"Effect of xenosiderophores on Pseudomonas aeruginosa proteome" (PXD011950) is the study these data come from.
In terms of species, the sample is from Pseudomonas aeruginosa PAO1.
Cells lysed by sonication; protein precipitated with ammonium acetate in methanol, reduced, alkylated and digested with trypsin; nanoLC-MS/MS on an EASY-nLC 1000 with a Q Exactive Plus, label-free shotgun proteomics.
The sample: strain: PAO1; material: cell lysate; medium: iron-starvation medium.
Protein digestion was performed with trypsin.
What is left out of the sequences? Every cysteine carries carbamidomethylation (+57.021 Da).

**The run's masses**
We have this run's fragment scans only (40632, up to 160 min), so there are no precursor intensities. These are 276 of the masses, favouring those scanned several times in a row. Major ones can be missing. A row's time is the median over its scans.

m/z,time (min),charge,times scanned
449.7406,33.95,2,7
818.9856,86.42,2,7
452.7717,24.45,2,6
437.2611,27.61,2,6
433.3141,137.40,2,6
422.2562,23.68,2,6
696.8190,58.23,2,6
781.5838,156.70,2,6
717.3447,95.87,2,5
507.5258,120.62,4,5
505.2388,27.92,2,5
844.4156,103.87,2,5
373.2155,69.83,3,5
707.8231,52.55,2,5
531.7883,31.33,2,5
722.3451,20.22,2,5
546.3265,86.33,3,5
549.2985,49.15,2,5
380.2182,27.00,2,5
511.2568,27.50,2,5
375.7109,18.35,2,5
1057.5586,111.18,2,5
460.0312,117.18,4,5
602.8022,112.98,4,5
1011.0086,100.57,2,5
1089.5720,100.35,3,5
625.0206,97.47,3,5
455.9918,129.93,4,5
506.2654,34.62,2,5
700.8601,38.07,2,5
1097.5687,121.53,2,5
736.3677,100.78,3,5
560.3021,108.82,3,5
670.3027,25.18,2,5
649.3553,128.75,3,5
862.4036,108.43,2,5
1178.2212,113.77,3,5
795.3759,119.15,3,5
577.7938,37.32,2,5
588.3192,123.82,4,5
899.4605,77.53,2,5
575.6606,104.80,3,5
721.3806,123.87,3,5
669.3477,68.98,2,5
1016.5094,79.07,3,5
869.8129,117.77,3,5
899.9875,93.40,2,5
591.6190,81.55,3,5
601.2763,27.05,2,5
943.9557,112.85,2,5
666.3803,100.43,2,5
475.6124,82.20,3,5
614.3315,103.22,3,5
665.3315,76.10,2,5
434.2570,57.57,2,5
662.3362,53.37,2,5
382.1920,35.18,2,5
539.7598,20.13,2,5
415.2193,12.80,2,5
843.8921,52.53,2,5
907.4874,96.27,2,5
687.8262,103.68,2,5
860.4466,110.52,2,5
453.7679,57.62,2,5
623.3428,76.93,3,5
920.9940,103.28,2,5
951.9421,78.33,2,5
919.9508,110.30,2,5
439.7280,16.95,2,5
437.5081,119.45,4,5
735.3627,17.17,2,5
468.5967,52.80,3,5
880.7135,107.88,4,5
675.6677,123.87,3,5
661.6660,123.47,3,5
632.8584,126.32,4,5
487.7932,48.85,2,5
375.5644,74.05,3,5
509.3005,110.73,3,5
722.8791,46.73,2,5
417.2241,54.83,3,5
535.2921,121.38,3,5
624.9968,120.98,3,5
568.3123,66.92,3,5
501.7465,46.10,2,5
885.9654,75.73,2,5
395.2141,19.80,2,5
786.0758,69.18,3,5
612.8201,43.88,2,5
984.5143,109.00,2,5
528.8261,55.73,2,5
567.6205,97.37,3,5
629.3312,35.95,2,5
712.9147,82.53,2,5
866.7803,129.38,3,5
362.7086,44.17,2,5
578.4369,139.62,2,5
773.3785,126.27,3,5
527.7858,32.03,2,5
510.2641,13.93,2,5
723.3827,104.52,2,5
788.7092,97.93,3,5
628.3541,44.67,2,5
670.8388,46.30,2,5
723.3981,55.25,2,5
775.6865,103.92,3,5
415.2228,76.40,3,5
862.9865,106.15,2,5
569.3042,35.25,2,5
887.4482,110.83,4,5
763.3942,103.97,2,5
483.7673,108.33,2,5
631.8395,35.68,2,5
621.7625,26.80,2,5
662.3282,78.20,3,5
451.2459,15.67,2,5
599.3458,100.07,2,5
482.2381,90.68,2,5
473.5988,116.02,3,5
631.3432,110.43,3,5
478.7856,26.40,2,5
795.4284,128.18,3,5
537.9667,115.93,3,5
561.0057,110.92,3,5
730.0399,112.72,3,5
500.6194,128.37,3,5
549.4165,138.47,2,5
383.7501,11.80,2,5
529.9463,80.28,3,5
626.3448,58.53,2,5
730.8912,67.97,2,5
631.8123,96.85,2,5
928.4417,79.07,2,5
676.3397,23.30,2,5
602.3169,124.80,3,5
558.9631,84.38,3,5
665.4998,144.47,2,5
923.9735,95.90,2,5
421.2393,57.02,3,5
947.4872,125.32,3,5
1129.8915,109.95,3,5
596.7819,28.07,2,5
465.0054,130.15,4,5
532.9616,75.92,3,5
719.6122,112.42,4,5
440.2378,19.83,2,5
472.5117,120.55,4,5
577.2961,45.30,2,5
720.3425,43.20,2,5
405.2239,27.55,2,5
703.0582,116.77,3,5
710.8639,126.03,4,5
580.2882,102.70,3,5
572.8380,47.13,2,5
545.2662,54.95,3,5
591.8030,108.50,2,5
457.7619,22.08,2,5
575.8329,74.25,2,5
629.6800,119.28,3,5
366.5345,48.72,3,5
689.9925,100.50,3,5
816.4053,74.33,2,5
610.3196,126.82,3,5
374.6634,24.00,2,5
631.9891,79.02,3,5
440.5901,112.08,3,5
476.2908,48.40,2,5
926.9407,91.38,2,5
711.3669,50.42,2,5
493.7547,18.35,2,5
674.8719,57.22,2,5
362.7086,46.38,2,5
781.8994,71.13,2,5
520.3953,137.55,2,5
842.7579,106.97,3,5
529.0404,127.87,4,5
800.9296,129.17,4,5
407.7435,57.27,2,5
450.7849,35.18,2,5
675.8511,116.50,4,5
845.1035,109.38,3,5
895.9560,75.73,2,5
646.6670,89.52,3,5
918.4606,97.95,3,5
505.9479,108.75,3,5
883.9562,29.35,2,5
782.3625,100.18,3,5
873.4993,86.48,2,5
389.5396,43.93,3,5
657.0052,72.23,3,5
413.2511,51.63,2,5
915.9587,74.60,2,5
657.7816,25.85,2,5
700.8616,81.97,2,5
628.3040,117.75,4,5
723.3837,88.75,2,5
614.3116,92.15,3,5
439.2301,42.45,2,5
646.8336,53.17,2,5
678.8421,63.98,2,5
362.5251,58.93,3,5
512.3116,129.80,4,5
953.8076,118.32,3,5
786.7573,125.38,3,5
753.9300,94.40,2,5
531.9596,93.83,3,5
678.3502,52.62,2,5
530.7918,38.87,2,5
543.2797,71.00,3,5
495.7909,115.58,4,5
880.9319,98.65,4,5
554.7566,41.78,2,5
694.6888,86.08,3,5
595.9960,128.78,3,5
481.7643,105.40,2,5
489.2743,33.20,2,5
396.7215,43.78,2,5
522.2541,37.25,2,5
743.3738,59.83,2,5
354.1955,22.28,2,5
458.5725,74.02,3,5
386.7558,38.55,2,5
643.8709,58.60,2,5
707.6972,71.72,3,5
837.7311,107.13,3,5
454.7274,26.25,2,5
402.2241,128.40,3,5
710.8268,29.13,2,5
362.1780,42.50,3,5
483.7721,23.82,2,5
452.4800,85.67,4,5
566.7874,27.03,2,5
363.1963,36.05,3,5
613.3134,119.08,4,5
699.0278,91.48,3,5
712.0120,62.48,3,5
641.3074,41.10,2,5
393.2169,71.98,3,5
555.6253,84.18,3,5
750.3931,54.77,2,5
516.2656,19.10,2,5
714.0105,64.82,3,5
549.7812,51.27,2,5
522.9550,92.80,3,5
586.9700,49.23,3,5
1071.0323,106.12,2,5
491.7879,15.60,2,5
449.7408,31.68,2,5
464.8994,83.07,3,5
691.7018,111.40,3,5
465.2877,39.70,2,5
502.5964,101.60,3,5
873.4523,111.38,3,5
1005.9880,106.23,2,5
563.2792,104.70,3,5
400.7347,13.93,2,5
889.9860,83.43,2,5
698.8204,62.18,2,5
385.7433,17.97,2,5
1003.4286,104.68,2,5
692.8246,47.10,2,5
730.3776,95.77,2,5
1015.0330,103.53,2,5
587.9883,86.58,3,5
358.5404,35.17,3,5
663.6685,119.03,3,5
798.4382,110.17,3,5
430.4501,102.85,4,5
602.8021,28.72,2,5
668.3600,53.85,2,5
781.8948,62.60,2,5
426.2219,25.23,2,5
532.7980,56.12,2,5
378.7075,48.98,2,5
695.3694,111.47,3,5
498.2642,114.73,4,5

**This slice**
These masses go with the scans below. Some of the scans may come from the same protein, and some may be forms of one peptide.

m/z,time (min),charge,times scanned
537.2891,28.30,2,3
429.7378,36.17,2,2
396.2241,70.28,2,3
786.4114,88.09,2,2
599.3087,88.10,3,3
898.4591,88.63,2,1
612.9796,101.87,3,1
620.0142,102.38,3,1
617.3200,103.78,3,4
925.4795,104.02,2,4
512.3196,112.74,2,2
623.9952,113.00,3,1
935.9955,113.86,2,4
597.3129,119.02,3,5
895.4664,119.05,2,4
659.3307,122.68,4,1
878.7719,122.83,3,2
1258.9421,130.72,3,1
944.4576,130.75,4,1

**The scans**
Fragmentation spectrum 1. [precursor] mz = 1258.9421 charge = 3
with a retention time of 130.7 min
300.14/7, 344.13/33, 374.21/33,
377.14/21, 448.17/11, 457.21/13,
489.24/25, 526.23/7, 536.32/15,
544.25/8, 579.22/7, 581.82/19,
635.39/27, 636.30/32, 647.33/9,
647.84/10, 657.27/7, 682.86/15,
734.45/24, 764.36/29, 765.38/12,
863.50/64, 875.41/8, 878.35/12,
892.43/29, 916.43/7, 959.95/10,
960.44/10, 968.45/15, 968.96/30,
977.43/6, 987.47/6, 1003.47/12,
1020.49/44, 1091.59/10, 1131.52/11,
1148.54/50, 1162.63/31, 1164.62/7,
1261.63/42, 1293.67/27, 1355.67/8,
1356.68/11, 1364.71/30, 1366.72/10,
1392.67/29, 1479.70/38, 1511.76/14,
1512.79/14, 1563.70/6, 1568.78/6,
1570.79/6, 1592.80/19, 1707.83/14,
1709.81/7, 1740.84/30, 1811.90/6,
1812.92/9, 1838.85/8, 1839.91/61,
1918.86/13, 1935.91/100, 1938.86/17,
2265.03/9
Fragment matches:
- 374.21: y3
- 489.24: y4
- 636.30: y5
- 764.36: y6
- 892.43: y7
- 1020.49: y8
- 1148.54: y9
- 1261.63: y10
- 1392.67: y11
- 1479.70: y12
- 1592.80: y13
- 1707.83: y14
- 1838.85: y15
- 1935.91: y16
- 968.45: y16 2+
- 536.32: b5
- 635.39: b6
- 734.45: b7
- 863.50: b8
- 1091.59: b10
- 1162.63: b11
- 581.82: b11 2+
- 1293.67: b12
- 647.33: b12 2+
- 1364.71: b13
- 682.86: b13 2+
- 1511.76: b14
- 1568.78: b15
- 1740.84: b17
- 1839.91: b18
- 1003.47: y8-NH3
- 1131.52: y9-NH3
- 1918.86: y16-NH3
- 959.95: y16-NH3 2+
- 300.14: PMA internal
- 344.13: PMD internal
- 377.14: FGGD internal
- 457.21: VEPM internal
- 544.25: PMDLS internal
- 647.84: b12 2+ iso1
- 968.96: y16 2+ iso1
Candidate peptides:
1) LSVVHVVEPMAMAFGGDVPMDLSMLQQQQFDQAR (99%)
From: Universal stress protein (PA3017, Q9HZI9)

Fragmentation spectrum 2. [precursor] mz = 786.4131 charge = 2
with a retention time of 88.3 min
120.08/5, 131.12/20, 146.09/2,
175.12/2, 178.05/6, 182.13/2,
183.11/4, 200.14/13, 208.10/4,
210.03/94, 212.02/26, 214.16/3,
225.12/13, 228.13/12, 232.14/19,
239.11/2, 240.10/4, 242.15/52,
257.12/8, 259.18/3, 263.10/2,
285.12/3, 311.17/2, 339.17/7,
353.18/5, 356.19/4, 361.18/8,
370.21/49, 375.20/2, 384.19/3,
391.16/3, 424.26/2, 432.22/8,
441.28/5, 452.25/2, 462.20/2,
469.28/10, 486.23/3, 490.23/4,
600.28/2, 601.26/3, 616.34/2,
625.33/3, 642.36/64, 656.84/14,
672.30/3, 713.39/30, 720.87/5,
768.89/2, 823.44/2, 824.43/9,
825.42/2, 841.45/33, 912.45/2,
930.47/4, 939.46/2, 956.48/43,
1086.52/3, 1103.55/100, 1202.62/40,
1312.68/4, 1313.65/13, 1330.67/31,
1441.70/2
Fragment matches:
- 175.12: y1
- 232.14: y2
- 361.18: y3
- 432.22: y4
- 642.36: y6
- 713.39: y7
- 841.45: y8
- 956.48: y9
- 1103.55: y10
- 1202.62: y11
- 1330.67: y12
- 242.15: b2
- 370.21: b3
- 469.28: b4
- 616.34: b5
- 930.47: b8
- 625.33: y6-NH3
- 823.44: y8-H2O
- 824.43: y8-NH3
- 939.46: y9-NH3
- 1086.52: y10-NH3
- 1313.65: y12-NH3
- 656.84: y12-H2O 2+
- 1441.70: y13-NH3
- 720.87: y13-H2O 2+
- 225.12: b2-NH3
- 353.18: b3-NH3
- 452.25: b4-NH3
- 912.45: b8-H2O
- 214.16: a2
- 441.28: a4
- 200.14: QV-CO internal
- 228.13: QV internal
- 257.12: QQ internal
- 263.10: FD internal
- 356.19: QQV internal
- 375.20: QVF internal
- 391.16: FDQ internal
- 462.20: FDQA internal
- 490.23: QVFD internal
- 120.08: immonium F
Candidate peptides:
1) LQQVFDQAPLAEGR (99%)
From: Probable ATP-binding component of ABC transporter (PA4223, Q9HWG6)

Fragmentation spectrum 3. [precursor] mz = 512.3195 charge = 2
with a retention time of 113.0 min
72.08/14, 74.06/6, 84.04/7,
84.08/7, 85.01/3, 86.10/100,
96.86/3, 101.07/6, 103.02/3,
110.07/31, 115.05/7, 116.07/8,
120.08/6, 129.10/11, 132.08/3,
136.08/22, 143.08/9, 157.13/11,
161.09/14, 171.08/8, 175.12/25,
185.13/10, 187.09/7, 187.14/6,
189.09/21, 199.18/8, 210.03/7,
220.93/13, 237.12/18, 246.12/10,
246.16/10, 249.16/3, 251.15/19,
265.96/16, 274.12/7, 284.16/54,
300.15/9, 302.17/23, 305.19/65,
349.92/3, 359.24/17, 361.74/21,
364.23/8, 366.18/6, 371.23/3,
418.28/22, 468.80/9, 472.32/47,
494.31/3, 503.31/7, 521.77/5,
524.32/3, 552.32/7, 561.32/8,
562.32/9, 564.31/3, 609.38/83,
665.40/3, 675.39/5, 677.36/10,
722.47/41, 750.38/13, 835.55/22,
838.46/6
Fragment matches:
- 175.12: y1
- 246.16: y2
- 359.24: y3
- 472.32: y4
- 609.38: y5
- 305.19: y5 2+
- 722.47: y6
- 361.74: y6 2+
- 835.55: y7
- 418.28: y7 2+
- 468.80: y8 2+
- 189.09: b2
- 302.17: b3
- 552.32: b5
- 665.40: b6
- 171.08: b2-H2O
- 284.16: b3-H2O
- 161.09: a2
- 524.32: a5
- 503.31: prec-H2O 2+
- 157.13: LA-CO internal
- 185.13: LA internal
- 251.15: LH internal
- 364.23: LLH internal
- 74.06: immonium T
- 86.10: immonium L/I
- 110.07: immonium H
Candidate peptides:
1) STLLHLLAR (99%)
From: Probable ATP-binding component of ABC transporter (PA4223, Q9HWG6)

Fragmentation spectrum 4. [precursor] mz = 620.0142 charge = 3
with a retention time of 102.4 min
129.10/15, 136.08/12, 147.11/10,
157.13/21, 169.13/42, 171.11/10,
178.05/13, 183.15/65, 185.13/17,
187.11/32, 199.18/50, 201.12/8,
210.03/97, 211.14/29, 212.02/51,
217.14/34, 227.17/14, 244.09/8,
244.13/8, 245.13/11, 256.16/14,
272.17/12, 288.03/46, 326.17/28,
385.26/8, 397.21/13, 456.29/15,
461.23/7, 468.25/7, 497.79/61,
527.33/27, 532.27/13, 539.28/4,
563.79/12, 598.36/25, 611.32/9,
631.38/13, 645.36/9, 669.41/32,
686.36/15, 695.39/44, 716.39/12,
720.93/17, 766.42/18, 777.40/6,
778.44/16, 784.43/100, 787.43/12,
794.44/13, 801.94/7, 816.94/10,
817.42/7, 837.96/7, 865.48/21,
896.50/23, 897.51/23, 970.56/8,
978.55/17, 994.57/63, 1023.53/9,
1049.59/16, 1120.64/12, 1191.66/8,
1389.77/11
Fragment matches:
- 1023.53: y11
- 766.42: y16 2+
- 801.94: y17 2+
- 185.13: b2
- 256.16: b3
- 778.44: b17 2+
- 157.13: a2
Candidate peptides:
1) ALAAPVQALGHGGDALLGAR (90%)
From: Probable ATP-binding component of ABC transporter (PA4223, Q9HWG6)
Likely interfering peptide: IINEPTAAALAYGLDKAK (3+, m/z 620.35): y1 147.11, b2 227.17, y6 631.38, y7 794.44, y8 865.48, y11 1120.64, y14 1389.77

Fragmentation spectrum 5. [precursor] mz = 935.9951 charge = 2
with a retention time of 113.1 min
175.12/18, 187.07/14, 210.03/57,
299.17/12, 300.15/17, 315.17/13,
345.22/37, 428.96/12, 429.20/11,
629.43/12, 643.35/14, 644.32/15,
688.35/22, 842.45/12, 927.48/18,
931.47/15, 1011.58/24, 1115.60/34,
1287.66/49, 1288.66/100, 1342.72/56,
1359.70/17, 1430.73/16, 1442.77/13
Fragment matches:
- 175.12: y1
- 345.22: y3
- 688.35: y6
- 931.47: y8
- 1115.60: y10
- 643.35: y12 2+
- 1342.72: y13
- 842.45: y16 2+
- 187.07: b2
- 300.15: b3
- 429.20: b4
- 299.17: GGLA internal
Candidate peptides:
1) GELEVGGLALKDMPDAVR via the M+1 peak (99%)
From: Probable ATP-binding component of ABC transporter (PA4223, Q9HWG6)

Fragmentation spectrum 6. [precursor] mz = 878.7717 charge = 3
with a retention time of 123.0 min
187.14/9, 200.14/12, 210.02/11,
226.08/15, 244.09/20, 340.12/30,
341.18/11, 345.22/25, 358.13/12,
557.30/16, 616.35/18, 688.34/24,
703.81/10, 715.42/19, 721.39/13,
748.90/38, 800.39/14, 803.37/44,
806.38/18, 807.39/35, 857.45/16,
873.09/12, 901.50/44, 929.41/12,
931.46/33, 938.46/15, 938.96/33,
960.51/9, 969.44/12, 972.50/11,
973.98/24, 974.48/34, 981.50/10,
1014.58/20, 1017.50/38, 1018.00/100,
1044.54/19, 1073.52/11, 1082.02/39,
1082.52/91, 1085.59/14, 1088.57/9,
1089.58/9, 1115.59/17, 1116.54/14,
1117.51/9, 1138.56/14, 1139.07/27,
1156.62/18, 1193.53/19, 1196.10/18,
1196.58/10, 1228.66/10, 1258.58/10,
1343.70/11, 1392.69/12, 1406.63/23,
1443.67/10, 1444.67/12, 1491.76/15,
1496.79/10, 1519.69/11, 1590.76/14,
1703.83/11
Fragment matches:
- 345.22: y3
- 557.30: y5
- 688.34: y6
- 803.37: y7
- 931.46: y8
- 1044.54: y9
- 1115.59: y10
- 1228.66: y11
- 721.39: y14 2+
- 1193.53: b10
- 1406.63: b13
- 703.81: b13 2+
- 1519.69: b14
- 1590.76: b15
- 1703.83: b16
- 973.98: b18 2+
- 873.09: prec-NH3 3+
- 974.48: b18 2+ iso1
Candidate peptides:
1) YMDAQRGELEVGGLALKDMPDAVR (90%)
From: Probable ATP-binding component of ABC transporter (PA4223, Q9HWG6)

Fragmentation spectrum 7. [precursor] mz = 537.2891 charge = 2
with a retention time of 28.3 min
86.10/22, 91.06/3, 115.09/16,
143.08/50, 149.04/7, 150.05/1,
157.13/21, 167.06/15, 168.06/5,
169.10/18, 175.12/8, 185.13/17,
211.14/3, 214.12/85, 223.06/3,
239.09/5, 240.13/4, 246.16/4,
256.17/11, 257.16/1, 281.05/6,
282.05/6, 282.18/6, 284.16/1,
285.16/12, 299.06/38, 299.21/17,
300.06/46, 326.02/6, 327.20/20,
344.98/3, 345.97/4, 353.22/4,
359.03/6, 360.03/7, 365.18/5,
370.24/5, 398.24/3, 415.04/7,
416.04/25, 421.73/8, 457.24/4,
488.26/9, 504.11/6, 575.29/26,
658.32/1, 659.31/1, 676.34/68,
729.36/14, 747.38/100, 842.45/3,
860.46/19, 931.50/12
Fragment matches:
- 175.12: y1
- 246.16: y2
- 488.26: y4
- 575.29: y5
- 676.34: y6
- 747.38: y7
- 860.46: y8
- 931.50: y9
- 143.08: b2
- 214.12: b3
- 327.20: b4
- 398.24: b5
- 658.32: y6-H2O
- 659.31: y6-NH3
- 729.36: y7-H2O
- 365.18: y7-H2O 2+
- 842.45: y8-H2O
- 421.73: y8-H2O 2+
- 457.24: y9-H2O 2+
- 115.09: a2
- 299.21: a4
- 370.24: a5
- 157.13: AL-CO internal
- 185.13: AL internal
- 256.17: AAL internal
- 86.10: immonium L/I
Candidate peptides:
1) AAALATSNQAR (99%)
From: Universal stress protein (PA3017, Q9HZI9)

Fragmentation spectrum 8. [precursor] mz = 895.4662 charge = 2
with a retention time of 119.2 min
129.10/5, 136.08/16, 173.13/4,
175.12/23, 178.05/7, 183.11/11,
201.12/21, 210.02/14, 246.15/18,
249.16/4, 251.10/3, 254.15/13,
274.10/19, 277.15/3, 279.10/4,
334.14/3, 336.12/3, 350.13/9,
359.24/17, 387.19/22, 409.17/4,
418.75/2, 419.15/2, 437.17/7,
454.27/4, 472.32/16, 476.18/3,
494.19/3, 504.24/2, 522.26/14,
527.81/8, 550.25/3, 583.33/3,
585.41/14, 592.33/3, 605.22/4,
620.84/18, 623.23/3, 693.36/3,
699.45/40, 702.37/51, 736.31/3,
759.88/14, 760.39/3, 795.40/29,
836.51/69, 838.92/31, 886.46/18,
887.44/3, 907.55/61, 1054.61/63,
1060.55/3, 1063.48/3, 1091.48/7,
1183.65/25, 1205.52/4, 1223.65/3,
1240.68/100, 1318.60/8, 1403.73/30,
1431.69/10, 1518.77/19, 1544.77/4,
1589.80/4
Fragment matches:
- 175.12: y1
- 246.15: y2
- 359.24: y3
- 472.32: y4
- 585.41: y5
- 699.45: y6
- 836.51: y7
- 907.55: y8
- 454.27: y8 2+
- 1054.61: y9
- 527.81: y9 2+
- 1183.65: y10
- 592.33: y10 2+
- 1240.68: y11
- 620.84: y11 2+
- 1403.73: y12
- 702.37: y12 2+
- 1518.77: y13
- 759.88: y13 2+
- 1589.80: y14
- 795.40: y14 2+
- 838.92: y15 2+
- 201.12: b2
- 387.19: b4
- 550.25: b5
- 736.31: b7
- 1091.48: b10
- 1205.52: b11
- 1318.60: b12
- 1431.69: b13
- 1544.77: b14
- 583.33: y10-H2O 2+
- 1223.65: y11-NH3
- 693.36: y12-H2O 2+
- 183.11: b2-H2O
- 254.15: b3-H2O
- 173.13: a2
- 522.26: a5
- 1063.48: a10
- 886.46: prec-H2O 2+
- 251.10: DY-CO internal
- 274.10: SAD internal
- 279.10: DY internal
- 334.14: GEF internal
- 336.12: DYG internal
- 350.13: ADY internal
- 437.17: SADY internal
- 136.08: immonium Y
Candidate peptides:
1) LSADYGEFAHNLLLAR (99%)
From: Probable ATP-binding component of ABC transporter (PA4223, Q9HWG6)

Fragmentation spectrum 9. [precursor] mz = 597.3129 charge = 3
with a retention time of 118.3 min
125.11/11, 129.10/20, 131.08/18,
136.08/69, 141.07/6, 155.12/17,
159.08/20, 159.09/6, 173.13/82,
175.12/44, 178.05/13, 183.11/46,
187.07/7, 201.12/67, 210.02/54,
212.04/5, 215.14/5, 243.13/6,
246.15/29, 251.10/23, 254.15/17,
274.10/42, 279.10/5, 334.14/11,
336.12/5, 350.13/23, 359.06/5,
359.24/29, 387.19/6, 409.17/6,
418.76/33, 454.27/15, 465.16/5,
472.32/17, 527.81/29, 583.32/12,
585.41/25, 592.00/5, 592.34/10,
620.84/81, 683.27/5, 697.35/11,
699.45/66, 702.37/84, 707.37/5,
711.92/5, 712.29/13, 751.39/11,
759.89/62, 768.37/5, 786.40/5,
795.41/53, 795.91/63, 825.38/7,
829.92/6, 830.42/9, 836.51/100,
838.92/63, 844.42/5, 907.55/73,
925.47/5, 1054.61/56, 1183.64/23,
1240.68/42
The same neutral mass as scan 8, in a different charge state. Shared peaks include scan 8's y9, y9 2+, y11, y11 2+, y12 2+, y13 2+, y14 2+ and y15 2+.
Fragment matches:
- 175.12: y1
- 246.15: y2
- 359.24: y3
- 472.32: y4
- 585.41: y5
- 699.45: y6
- 836.51: y7
- 418.76: y7 2+
- 907.55: y8
- 454.27: y8 2+
- 1054.61: y9
- 527.81: y9 2+
- 1240.68: y11
- 620.84: y11 2+
- 702.37: y12 2+
- 759.89: y13 2+
- 795.41: y14 2+
- 838.92: y15 2+
- 201.12: b2
- 387.19: b4
- 583.32: y10-H2O 2+
- 786.40: y14-H2O 2+
- 829.92: y15-H2O 2+
- 183.11: b2-H2O
- 254.15: b3-H2O
- 173.13: a2
- 131.08: SA-CO internal
- 141.07: SA-H2O internal
- 159.08: SA internal
- 187.07: AD internal
- 251.10: DY-CO internal
- 274.10: SAD internal
- 279.10: DY internal
- 334.14: GEF internal
- 336.12: DYG internal
- 350.13: ADY internal
- 136.08: immonium Y
- 795.91: y14 2+ iso1
- 830.42: y15-H2O 2+ iso1
Candidate peptides:
1) LSADYGEFAHNLLLAR (99%)
From: Probable ATP-binding component of ABC transporter (PA4223, Q9HWG6)

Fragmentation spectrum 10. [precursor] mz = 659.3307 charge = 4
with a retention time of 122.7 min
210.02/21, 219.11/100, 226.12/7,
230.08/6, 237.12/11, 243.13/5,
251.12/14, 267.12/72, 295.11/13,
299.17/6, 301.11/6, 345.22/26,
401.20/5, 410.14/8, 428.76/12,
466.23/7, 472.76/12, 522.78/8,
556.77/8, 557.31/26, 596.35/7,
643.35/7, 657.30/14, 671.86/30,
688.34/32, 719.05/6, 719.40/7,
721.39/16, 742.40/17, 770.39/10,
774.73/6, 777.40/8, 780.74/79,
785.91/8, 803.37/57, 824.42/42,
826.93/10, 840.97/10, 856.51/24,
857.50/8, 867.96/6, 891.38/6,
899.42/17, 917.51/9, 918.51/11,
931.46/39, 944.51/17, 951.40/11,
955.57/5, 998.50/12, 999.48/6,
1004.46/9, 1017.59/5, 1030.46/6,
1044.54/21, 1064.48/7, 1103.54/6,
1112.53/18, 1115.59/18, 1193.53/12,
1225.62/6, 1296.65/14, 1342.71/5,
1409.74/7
The same neutral mass as scan 6, in a different charge state and at about the same time. The peaks in common include scan 6's y3, y5, y6, y7, y8, y9, y10 and y14 2+.
Fragment matches:
- 345.22: y3
- 557.31: y5
- 688.34: y6
- 803.37: y7
- 931.46: y8
- 466.23: y8 2+
- 1044.54: y9
- 522.78: y9 2+
- 1115.59: y10
- 643.35: y12 2+
- 1342.71: y13
- 671.86: y13 2+
- 721.39: y14 2+
- 785.91: y15 2+
- 742.40: y21 3+
- 780.74: y22 3+
- 824.42: y23 3+
- 295.11: b2
- 410.14: b3
- 951.40: b8
- 1064.48: b9
- 1193.53: b10
- 777.40: y15-NH3 2+
- 267.12: a2
- 243.13: EL internal
- 299.17: GGLA internal
Candidate peptides:
1) YMDAQRGELEVGGLALKDMPDAVR (99%)
From: Probable ATP-binding component of ABC transporter (PA4223, Q9HWG6)

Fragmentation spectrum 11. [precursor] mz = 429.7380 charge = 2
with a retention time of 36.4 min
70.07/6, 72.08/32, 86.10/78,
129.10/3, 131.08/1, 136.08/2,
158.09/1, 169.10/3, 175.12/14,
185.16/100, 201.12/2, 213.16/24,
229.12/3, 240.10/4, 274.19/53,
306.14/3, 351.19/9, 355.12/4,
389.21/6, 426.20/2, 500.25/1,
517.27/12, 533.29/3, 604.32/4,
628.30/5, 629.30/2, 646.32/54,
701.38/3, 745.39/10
Fragment matches:
- 175.12: y1
- 274.19: y2
- 389.21: y3
- 517.27: y4
- 646.32: y5
- 745.39: y6
- 213.16: b2
- 158.09: y1-NH3
- 500.25: y4-NH3
- 628.30: y5-H2O
- 185.16: a2
- 201.12: VE-CO internal
- 229.12: VE internal
- 72.08: immonium V
- 86.10: immonium L/I
Candidate peptides:
1) LVEQDVR (99%)
From: Probable ATP-binding component of ABC transporter (PA4223, Q9HWG6)

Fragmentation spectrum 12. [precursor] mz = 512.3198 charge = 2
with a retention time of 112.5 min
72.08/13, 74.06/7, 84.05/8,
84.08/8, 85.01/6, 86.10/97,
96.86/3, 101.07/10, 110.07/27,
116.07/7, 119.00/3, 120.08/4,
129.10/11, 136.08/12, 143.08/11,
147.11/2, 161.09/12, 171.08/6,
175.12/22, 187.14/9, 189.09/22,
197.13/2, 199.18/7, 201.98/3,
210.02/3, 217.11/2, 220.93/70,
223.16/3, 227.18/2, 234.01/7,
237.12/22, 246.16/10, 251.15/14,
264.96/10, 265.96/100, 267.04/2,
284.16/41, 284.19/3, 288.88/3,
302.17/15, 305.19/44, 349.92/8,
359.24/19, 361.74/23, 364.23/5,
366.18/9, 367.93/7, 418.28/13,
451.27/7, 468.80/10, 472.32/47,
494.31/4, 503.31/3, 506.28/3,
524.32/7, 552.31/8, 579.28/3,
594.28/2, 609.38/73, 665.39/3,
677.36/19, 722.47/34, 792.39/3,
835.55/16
The same precursor as scan 3 and at about the same time. Shared peaks include scan 3's y4, y5, y5 2+, y6, y6 2+, y7, y7 2+ and y8 2+.
Fragment matches:
- 175.12: y1
- 246.16: y2
- 359.24: y3
- 472.32: y4
- 609.38: y5
- 305.19: y5 2+
- 722.47: y6
- 361.74: y6 2+
- 835.55: y7
- 418.28: y7 2+
- 468.80: y8 2+
- 189.09: b2
- 302.17: b3
- 552.31: b5
- 665.39: b6
- 171.08: b2-H2O
- 284.16: b3-H2O
- 161.09: a2
- 524.32: a5
- 503.31: prec-H2O 2+
- 199.18: LL-CO internal
- 223.16: LH-CO internal
- 227.18: LL internal
- 251.15: LH internal
- 364.23: LLH internal
- 74.06: immonium T
- 86.10: immonium L/I
- 110.07: immonium H
Candidate peptides:
1) STLLHLLAR (99%)
From: Probable ATP-binding component of ABC transporter (PA4223, Q9HWG6)

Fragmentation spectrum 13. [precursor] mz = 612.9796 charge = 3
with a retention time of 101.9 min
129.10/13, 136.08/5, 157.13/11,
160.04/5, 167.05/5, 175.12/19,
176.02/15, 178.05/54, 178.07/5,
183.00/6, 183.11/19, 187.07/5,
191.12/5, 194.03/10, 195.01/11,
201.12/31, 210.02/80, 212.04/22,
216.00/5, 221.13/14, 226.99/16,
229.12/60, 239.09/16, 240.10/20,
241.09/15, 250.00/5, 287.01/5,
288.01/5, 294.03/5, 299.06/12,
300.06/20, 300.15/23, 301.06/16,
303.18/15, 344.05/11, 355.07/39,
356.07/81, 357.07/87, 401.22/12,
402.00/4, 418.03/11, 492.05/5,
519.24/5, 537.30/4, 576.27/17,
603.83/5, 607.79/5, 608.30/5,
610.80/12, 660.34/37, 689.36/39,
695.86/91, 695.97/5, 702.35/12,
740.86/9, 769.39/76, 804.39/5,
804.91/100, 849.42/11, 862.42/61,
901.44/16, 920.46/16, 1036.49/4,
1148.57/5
Fragment matches:
- 175.12: y1
- 303.18: y2
- 576.27: y5
- 689.36: y6
- 901.44: y8
- 610.80: y10 2+
- 660.34: y11 2+
- 695.86: y12 2+
- 769.39: y13 2+
- 804.91: y14 2+
- 862.42: y15 2+
- 229.12: b2
- 300.15: b3
- 1148.57: b10
- 201.12: a2
- 187.07: DA internal
- 136.08: immonium Y
Candidate peptides:
1) LDAFAVRYPDLGSEQR (99%)
From: Universal stress protein (PA3017, Q9HZI9)

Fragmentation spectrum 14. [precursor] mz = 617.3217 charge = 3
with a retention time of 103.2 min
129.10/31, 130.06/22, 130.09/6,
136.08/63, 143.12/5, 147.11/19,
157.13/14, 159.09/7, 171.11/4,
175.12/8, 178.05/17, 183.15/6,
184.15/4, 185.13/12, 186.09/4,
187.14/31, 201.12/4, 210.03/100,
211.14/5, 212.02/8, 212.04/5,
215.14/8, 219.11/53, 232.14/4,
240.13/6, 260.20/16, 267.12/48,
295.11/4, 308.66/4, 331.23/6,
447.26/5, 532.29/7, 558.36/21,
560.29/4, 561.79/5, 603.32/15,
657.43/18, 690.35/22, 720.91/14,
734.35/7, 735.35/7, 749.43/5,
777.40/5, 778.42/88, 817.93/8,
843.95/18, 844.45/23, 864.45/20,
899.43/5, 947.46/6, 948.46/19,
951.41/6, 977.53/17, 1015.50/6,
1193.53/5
Relative to scan 6, the neutral mass is about 784.35 Da lighter. Shared peaks include scan 6's b10. Shifted by that mass: that scan's y8 to 147.11 (y1 here), y9 to 260.20 (y2 here), y10 to 331.23 (y3 here).
Fragment matches:
- 147.11: y1
- 260.20: y2
- 331.23: y3
- 558.36: y6
- 657.43: y7
- 720.91: y14 2+
- 778.42: y15 2+
- 843.95: y16 2+
- 295.11: b2
- 1193.53: b10
- 129.10: y1-H2O
- 130.09: y1-NH3
- 267.12: a2
- 136.08: immonium Y
- 844.45: y16 2+ iso1
Candidate peptides:
1) YMDAQRGELEVGGLALK (99%)
From: Probable ATP-binding component of ABC transporter (PA4223, Q9HWG6)

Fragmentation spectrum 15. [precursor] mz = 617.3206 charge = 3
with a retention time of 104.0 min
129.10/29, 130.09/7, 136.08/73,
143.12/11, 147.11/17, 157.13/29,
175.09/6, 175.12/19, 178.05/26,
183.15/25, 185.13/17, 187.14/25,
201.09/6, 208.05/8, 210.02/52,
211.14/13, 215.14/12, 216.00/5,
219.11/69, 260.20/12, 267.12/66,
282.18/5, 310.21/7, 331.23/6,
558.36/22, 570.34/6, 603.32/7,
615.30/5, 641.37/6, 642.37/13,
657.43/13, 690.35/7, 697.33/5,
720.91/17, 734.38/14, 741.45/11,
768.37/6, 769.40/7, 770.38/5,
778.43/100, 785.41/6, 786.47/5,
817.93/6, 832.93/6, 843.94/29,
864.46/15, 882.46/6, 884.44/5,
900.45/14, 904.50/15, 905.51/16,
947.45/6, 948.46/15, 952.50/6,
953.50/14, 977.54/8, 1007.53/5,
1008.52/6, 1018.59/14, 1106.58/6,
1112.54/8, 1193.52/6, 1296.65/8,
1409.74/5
The same precursor as scan 14. Recurring here: that scan's y1, y2, y3, y6, y7, y14 2+, y15 2+ and y16 2+.
Fragment matches:
- 147.11: y1
- 260.20: y2
- 331.23: y3
- 558.36: y6
- 657.43: y7
- 786.47: y8
- 720.91: y14 2+
- 778.43: y15 2+
- 843.94: y16 2+
- 1193.52: b10
- 129.10: y1-H2O
- 130.09: y1-NH3
- 267.12: a2
- 136.08: immonium Y
Candidate peptides:
1) YMDAQRGELEVGGLALK (99%)
From: Probable ATP-binding component of ABC transporter (PA4223, Q9HWG6)

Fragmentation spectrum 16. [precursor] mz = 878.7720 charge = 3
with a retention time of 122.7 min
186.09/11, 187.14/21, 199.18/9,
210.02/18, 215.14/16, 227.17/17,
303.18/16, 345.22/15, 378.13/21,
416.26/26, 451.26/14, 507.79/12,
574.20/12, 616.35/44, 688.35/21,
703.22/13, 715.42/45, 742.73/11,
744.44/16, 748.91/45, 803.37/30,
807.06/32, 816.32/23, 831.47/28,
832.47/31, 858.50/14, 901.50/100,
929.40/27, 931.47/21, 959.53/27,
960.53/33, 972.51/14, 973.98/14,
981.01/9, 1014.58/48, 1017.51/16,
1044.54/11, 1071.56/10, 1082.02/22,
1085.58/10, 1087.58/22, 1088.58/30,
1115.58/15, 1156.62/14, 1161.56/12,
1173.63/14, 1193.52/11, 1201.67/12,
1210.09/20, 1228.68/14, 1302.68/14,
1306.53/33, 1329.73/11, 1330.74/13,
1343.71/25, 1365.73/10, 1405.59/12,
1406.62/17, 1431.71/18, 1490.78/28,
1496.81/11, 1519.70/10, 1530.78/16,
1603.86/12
Same neutral mass as scan 10, at another charge and at about the same time. Shared peaks include that scan's b10, y3, y6, y7, y8, y9 and y10.
Fragment matches:
- 345.22: y3
- 688.35: y6
- 803.37: y7
- 931.47: y8
- 1044.54: y9
- 1115.58: y10
- 1228.68: y11
- 1193.52: b10
- 1406.62: b13
- 1519.70: b14
- 973.98: b18 2+
Candidate peptides:
1) YMDAQRGELEVGGLALKDMPDAVR (90%)
From: Probable ATP-binding component of ABC transporter (PA4223, Q9HWG6)
Likely interfering peptide: LTPSNCDELLFDDVIWVNQAKR (3+, m/z 878.44): b2 215.14, y5 616.35, y6 715.42, y7 901.50, y8 1014.58, y11 1343.71, y12 1490.78, y13 1603.86

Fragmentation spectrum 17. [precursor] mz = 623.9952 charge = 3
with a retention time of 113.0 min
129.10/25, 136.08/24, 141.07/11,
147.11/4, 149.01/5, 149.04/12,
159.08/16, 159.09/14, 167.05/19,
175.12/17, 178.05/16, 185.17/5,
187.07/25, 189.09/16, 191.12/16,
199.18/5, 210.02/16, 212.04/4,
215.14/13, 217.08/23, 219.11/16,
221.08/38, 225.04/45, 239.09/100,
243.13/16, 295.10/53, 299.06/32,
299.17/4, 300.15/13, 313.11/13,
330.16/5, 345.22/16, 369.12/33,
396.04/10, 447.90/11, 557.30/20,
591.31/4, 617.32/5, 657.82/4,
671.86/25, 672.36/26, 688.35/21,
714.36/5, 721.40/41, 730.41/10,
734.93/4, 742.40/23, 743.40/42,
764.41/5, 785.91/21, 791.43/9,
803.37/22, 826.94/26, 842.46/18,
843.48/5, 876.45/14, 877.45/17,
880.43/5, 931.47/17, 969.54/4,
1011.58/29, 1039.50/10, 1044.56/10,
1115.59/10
Relative to scan 6, this peptide measures about 764.33 Da lighter. Shared peaks include that scan's y3, y5, y6, y7, y8, y9, y10 and y14 2+.
Fragment matches:
- 175.12: y1
- 345.22: y3
- 557.30: y5
- 688.35: y6
- 803.37: y7
- 931.47: y8
- 1044.56: y9
- 1115.59: y10
- 671.86: y13 2+
- 721.40: y14 2+
- 785.91: y15 2+
- 842.46: y16 2+
- 187.07: b2
- 300.15: b3
- 159.08: a2
- 299.17: GGLA internal
- 672.36: y13 2+ iso1
Candidate peptides:
1) GELEVGGLALKDMPDAVR (99%)
From: Probable ATP-binding component of ABC transporter (PA4223, Q9HWG6)

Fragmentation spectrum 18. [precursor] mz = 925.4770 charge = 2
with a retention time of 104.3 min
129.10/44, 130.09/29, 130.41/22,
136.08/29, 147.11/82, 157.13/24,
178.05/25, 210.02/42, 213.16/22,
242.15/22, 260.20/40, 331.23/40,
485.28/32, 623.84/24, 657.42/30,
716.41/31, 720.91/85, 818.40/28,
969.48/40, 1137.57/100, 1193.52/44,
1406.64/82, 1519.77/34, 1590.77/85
Same neutral mass as scan 15, at another charge and at about the same time. Recurring here: scan 15's b10, y1, y2, y3, y7 and y14 2+.
Fragment matches:
- 147.11: y1
- 260.20: y2
- 331.23: y3
- 657.42: y7
- 720.91: y14 2+
- 1193.52: b10
- 1406.64: b13
- 129.10: y1-H2O
- 130.09: y1-NH3
- 242.15: GLA internal
- 136.08: immonium Y
Candidate peptides:
1) YMDAQRGELEVGGLALK (90%)
From: Probable ATP-binding component of ABC transporter (PA4223, Q9HWG6)

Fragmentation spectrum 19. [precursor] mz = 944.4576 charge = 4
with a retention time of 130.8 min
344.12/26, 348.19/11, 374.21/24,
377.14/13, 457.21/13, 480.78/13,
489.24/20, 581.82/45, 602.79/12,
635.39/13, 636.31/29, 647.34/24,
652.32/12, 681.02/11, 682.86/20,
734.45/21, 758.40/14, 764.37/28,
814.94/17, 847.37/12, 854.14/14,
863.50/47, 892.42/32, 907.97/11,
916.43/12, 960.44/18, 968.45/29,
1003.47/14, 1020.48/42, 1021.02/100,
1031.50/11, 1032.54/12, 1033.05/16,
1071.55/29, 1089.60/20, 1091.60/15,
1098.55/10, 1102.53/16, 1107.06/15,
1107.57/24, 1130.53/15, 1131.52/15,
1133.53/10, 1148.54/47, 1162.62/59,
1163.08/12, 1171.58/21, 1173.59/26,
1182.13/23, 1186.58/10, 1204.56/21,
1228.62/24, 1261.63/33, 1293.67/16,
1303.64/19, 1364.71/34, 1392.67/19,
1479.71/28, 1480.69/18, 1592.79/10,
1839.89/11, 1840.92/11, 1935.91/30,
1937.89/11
The same neutral mass as scan 1, in a different charge state and at about the same time. Shared peaks include scan 1's y8, y9, y10, y11, y12, y13, y16 and y16 2+.
Fragment matches:
- 374.21: y3
- 489.24: y4
- 636.31: y5
- 764.37: y6
- 892.42: y7
- 1020.48: y8
- 1148.54: y9
- 1261.63: y10
- 1392.67: y11
- 1479.71: y12
- 1592.79: y13
- 1935.91: y16
- 968.45: y16 2+
- 635.39: b6
- 734.45: b7
- 863.50: b8
- 480.78: b9 2+
- 1091.60: b10
- 1162.62: b11
- 581.82: b11 2+
- 1293.67: b12
- 647.34: b12 2+
- 1364.71: b13
- 682.86: b13 2+
- 1003.47: y8-NH3
- 1130.53: y9-H2O
- 1131.52: y9-NH3
- 344.12: PMD internal
- 377.14: FGGD internal
- 457.21: VEPM internal
Candidate peptides:
1) LSVVHVVEPMAMAFGGDVPMDLSMLQQQQFDQAR (99%)
From: Universal stress protein (PA3017, Q9HZI9)

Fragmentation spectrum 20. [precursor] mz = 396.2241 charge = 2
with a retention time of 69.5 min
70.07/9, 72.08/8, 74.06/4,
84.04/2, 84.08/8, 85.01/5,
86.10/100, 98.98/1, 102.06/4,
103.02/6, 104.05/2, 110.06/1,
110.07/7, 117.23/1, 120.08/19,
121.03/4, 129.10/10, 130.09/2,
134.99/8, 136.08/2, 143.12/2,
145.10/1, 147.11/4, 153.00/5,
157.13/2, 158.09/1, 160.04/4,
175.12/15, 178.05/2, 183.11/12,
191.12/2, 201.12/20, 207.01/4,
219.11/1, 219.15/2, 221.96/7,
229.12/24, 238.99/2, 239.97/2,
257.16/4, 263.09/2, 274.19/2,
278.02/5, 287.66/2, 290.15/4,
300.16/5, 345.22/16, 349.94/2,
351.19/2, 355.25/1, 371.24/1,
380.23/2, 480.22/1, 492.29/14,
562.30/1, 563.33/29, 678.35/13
Against scan 13, the neutral mass is about 1045.48 Da lighter. Recurring here: that scan's b2, b3 and y1.
Fragment matches:
- 175.12: y1
- 274.19: y2
- 345.22: y3
- 492.29: y4
- 563.33: y5
- 678.35: y6
- 229.12: b2
- 300.16: b3
- 158.09: y1-NH3
- 257.16: y2-NH3
- 201.12: a2
- 191.12: AF-CO internal
- 219.11: AF internal
- 290.15: AFA internal
- 72.08: immonium V
- 86.10: immonium L/I
- 120.08: immonium F
Candidate peptides:
1) LDAFAVR (99%)
From: Universal stress protein (PA3017, Q9HZI9)

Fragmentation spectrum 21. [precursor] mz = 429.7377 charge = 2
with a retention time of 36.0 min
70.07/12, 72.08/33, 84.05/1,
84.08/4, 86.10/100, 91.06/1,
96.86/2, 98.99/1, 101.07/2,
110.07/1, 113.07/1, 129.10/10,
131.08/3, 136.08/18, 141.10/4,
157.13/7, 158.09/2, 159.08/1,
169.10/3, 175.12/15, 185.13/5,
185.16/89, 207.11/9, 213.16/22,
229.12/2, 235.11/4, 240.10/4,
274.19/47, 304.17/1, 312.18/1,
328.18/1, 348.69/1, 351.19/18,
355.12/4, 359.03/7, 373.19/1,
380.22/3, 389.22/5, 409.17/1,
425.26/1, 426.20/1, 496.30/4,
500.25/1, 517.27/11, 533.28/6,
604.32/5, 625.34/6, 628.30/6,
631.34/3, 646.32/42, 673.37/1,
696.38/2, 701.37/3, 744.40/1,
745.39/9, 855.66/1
Same precursor as scan 11 and at about the same time. The peaks in common include that scan's b2, y1, y2, y3, y4, y5 and y6.
Fragment matches:
- 175.12: y1
- 274.19: y2
- 389.22: y3
- 517.27: y4
- 646.32: y5
- 745.39: y6
- 373.19: y6 2+
- 213.16: b2
- 158.09: y1-NH3
- 500.25: y4-NH3
- 628.30: y5-H2O
- 185.16: a2
- 229.12: VE internal
- 72.08: immonium V
- 84.05: immonium E-H2O
- 86.10: immonium L/I
- 101.07: immonium Q
Candidate peptides:
1) LVEQDVR (99%)
From: Probable ATP-binding component of ABC transporter (PA4223, Q9HWG6)
Likely interfering peptide: YAEALHR (2+, m/z 430.23): b2 235.11, y2 312.18, y3 425.26, y4 496.30, y5 625.34, y6 696.38

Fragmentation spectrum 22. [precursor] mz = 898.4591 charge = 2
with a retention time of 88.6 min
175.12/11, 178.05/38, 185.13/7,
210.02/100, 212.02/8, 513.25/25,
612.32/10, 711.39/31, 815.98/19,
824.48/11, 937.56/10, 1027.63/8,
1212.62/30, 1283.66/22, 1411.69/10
Fragment matches:
- 175.12: y1
- 513.25: y5
- 612.32: y6
- 711.39: y7
- 824.48: y8
- 937.56: y9
- 1212.62: y11
- 1411.69: y13
- 185.13: b2
- 1283.66: b12
Candidate peptides:
1) LAAEQACDLIVVGSHGR (99%)
From: Universal stress protein (PA3017, Q9HZI9)

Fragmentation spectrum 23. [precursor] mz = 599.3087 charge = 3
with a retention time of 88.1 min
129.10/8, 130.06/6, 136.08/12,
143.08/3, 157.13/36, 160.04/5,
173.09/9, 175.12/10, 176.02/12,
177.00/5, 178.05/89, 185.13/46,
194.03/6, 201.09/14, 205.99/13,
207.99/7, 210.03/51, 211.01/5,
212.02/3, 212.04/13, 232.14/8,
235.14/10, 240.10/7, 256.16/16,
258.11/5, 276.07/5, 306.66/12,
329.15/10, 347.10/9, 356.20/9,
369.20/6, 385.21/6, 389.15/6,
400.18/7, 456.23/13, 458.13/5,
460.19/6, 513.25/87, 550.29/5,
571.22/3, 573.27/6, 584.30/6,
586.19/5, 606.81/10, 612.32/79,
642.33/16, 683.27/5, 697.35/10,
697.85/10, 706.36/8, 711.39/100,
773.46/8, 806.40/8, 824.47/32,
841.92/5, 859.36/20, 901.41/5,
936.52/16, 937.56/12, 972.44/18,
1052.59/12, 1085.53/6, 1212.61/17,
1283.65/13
The same neutral mass as scan 22, in a different charge state. Shared peaks include scan 22's b2, y1, y5, y6, y7, y8, y9 and y11.
Fragment matches:
- 175.12: y1
- 232.14: y2
- 369.20: y3
- 456.23: y4
- 513.25: y5
- 612.32: y6
- 306.66: y6 2+
- 711.39: y7
- 356.20: y7 2+
- 824.47: y8
- 937.56: y9
- 1052.59: y10
- 1212.61: y11
- 606.81: y11 2+
- 642.33: y12 2+
- 706.36: y13 2+
- 806.40: y15 2+
- 841.92: y16 2+
- 185.13: b2
- 256.16: b3
- 385.21: b4
- 584.30: b6
- 859.36: b8
- 972.44: b9
- 1085.53: b10
- 697.35: y13-H2O 2+
- 697.85: y13-NH3 2+
- 157.13: a2
- 143.08: AA internal
- 173.09: AE-CO internal
- 201.09: AE internal
- 240.10: EQ-H2O internal
- 258.11: EQ internal
- 276.07: CD internal
- 329.15: AEQ internal
- 347.10: ACD internal
- 389.15: CDL internal
- 400.18: AAEQ internal
- 460.19: ACDL internal
Candidate peptides:
1) LAAEQACDLIVVGSHGR (99%)
From: Universal stress protein (PA3017, Q9HZI9)

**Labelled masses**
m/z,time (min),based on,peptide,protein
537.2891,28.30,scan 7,AAALATSNQAR,Universal stress protein (Q9HZI9)
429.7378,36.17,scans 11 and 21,LVEQDVR,Probable ATP-binding component of ABC transporter (Q9HWG6)
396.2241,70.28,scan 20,LDAFAVR,Universal stress protein (Q9HZI9)
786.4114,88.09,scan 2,LQQVFDQAPLAEGR,Probable ATP-binding component of ABC transporter (Q9HWG6)
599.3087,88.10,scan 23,LAAEQACDLIVVGSHGR,Universal stress protein (Q9HZI9)
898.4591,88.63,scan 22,LAAEQACDLIVVGSHGR,Universal stress protein (Q9HZI9)
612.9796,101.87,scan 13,LDAFAVRYPDLGSEQR,Universal stress protein (Q9HZI9)
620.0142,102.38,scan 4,ALAAPVQALGHGGDALLGAR,Probable ATP-binding component of ABC transporter (Q9HWG6)
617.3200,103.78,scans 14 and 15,YMDAQRGELEVGGLALK,Probable ATP-binding component of ABC transporter (Q9HWG6)
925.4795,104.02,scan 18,YMDAQRGELEVGGLALK,Probable ATP-binding component of ABC transporter (Q9HWG6)
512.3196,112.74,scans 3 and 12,STLLHLLAR,Probable ATP-binding component of ABC transporter (Q9HWG6)
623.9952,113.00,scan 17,GELEVGGLALKDMPDAVR,Probable ATP-binding component of ABC transporter (Q9HWG6)
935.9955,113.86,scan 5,GELEVGGLALKDMPDAVR via the M+1 peak,Probable ATP-binding component of ABC transporter (Q9HWG6)
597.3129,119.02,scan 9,LSADYGEFAHNLLLAR,Probable ATP-binding component of ABC transporter (Q9HWG6)
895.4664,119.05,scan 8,LSADYGEFAHNLLLAR,Probable ATP-binding component of ABC transporter (Q9HWG6)
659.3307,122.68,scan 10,YMDAQRGELEVGGLALKDMPDAVR,Probable ATP-binding component of ABC transporter (Q9HWG6)
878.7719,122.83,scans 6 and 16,YMDAQRGELEVGGLALKDMPDAVR,Probable ATP-binding component of ABC transporter (Q9HWG6)
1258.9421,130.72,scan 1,LSVVHVVEPMAMAFGGDVPMDLSMLQQQQFDQAR,Universal stress protein (Q9HZI9)
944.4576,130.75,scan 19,LSVVHVVEPMAMAFGGDVPMDLSMLQQQQFDQAR,Universal stress protein (Q9HZI9)

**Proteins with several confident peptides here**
- Scans 1, 7, 13, 19, 20, 22 and 23: 5 peptides of Universal stress protein (PA3017, Q9HZI9). These scans cover residues 23-67, 70-85 and 99-115 of its 145 residues.
- Scans 2, 3, 4, 5, 6, 8, 9, 10, 11, 12, 14, 15, 16, 17, 18 and 21: 8 peptides of Probable ATP-binding component of ABC transporter (PA4223, Q9HWG6). These scans cover residues 113-119, 190-205, 282-301, 307-320 and 369-401 of its 570 residues.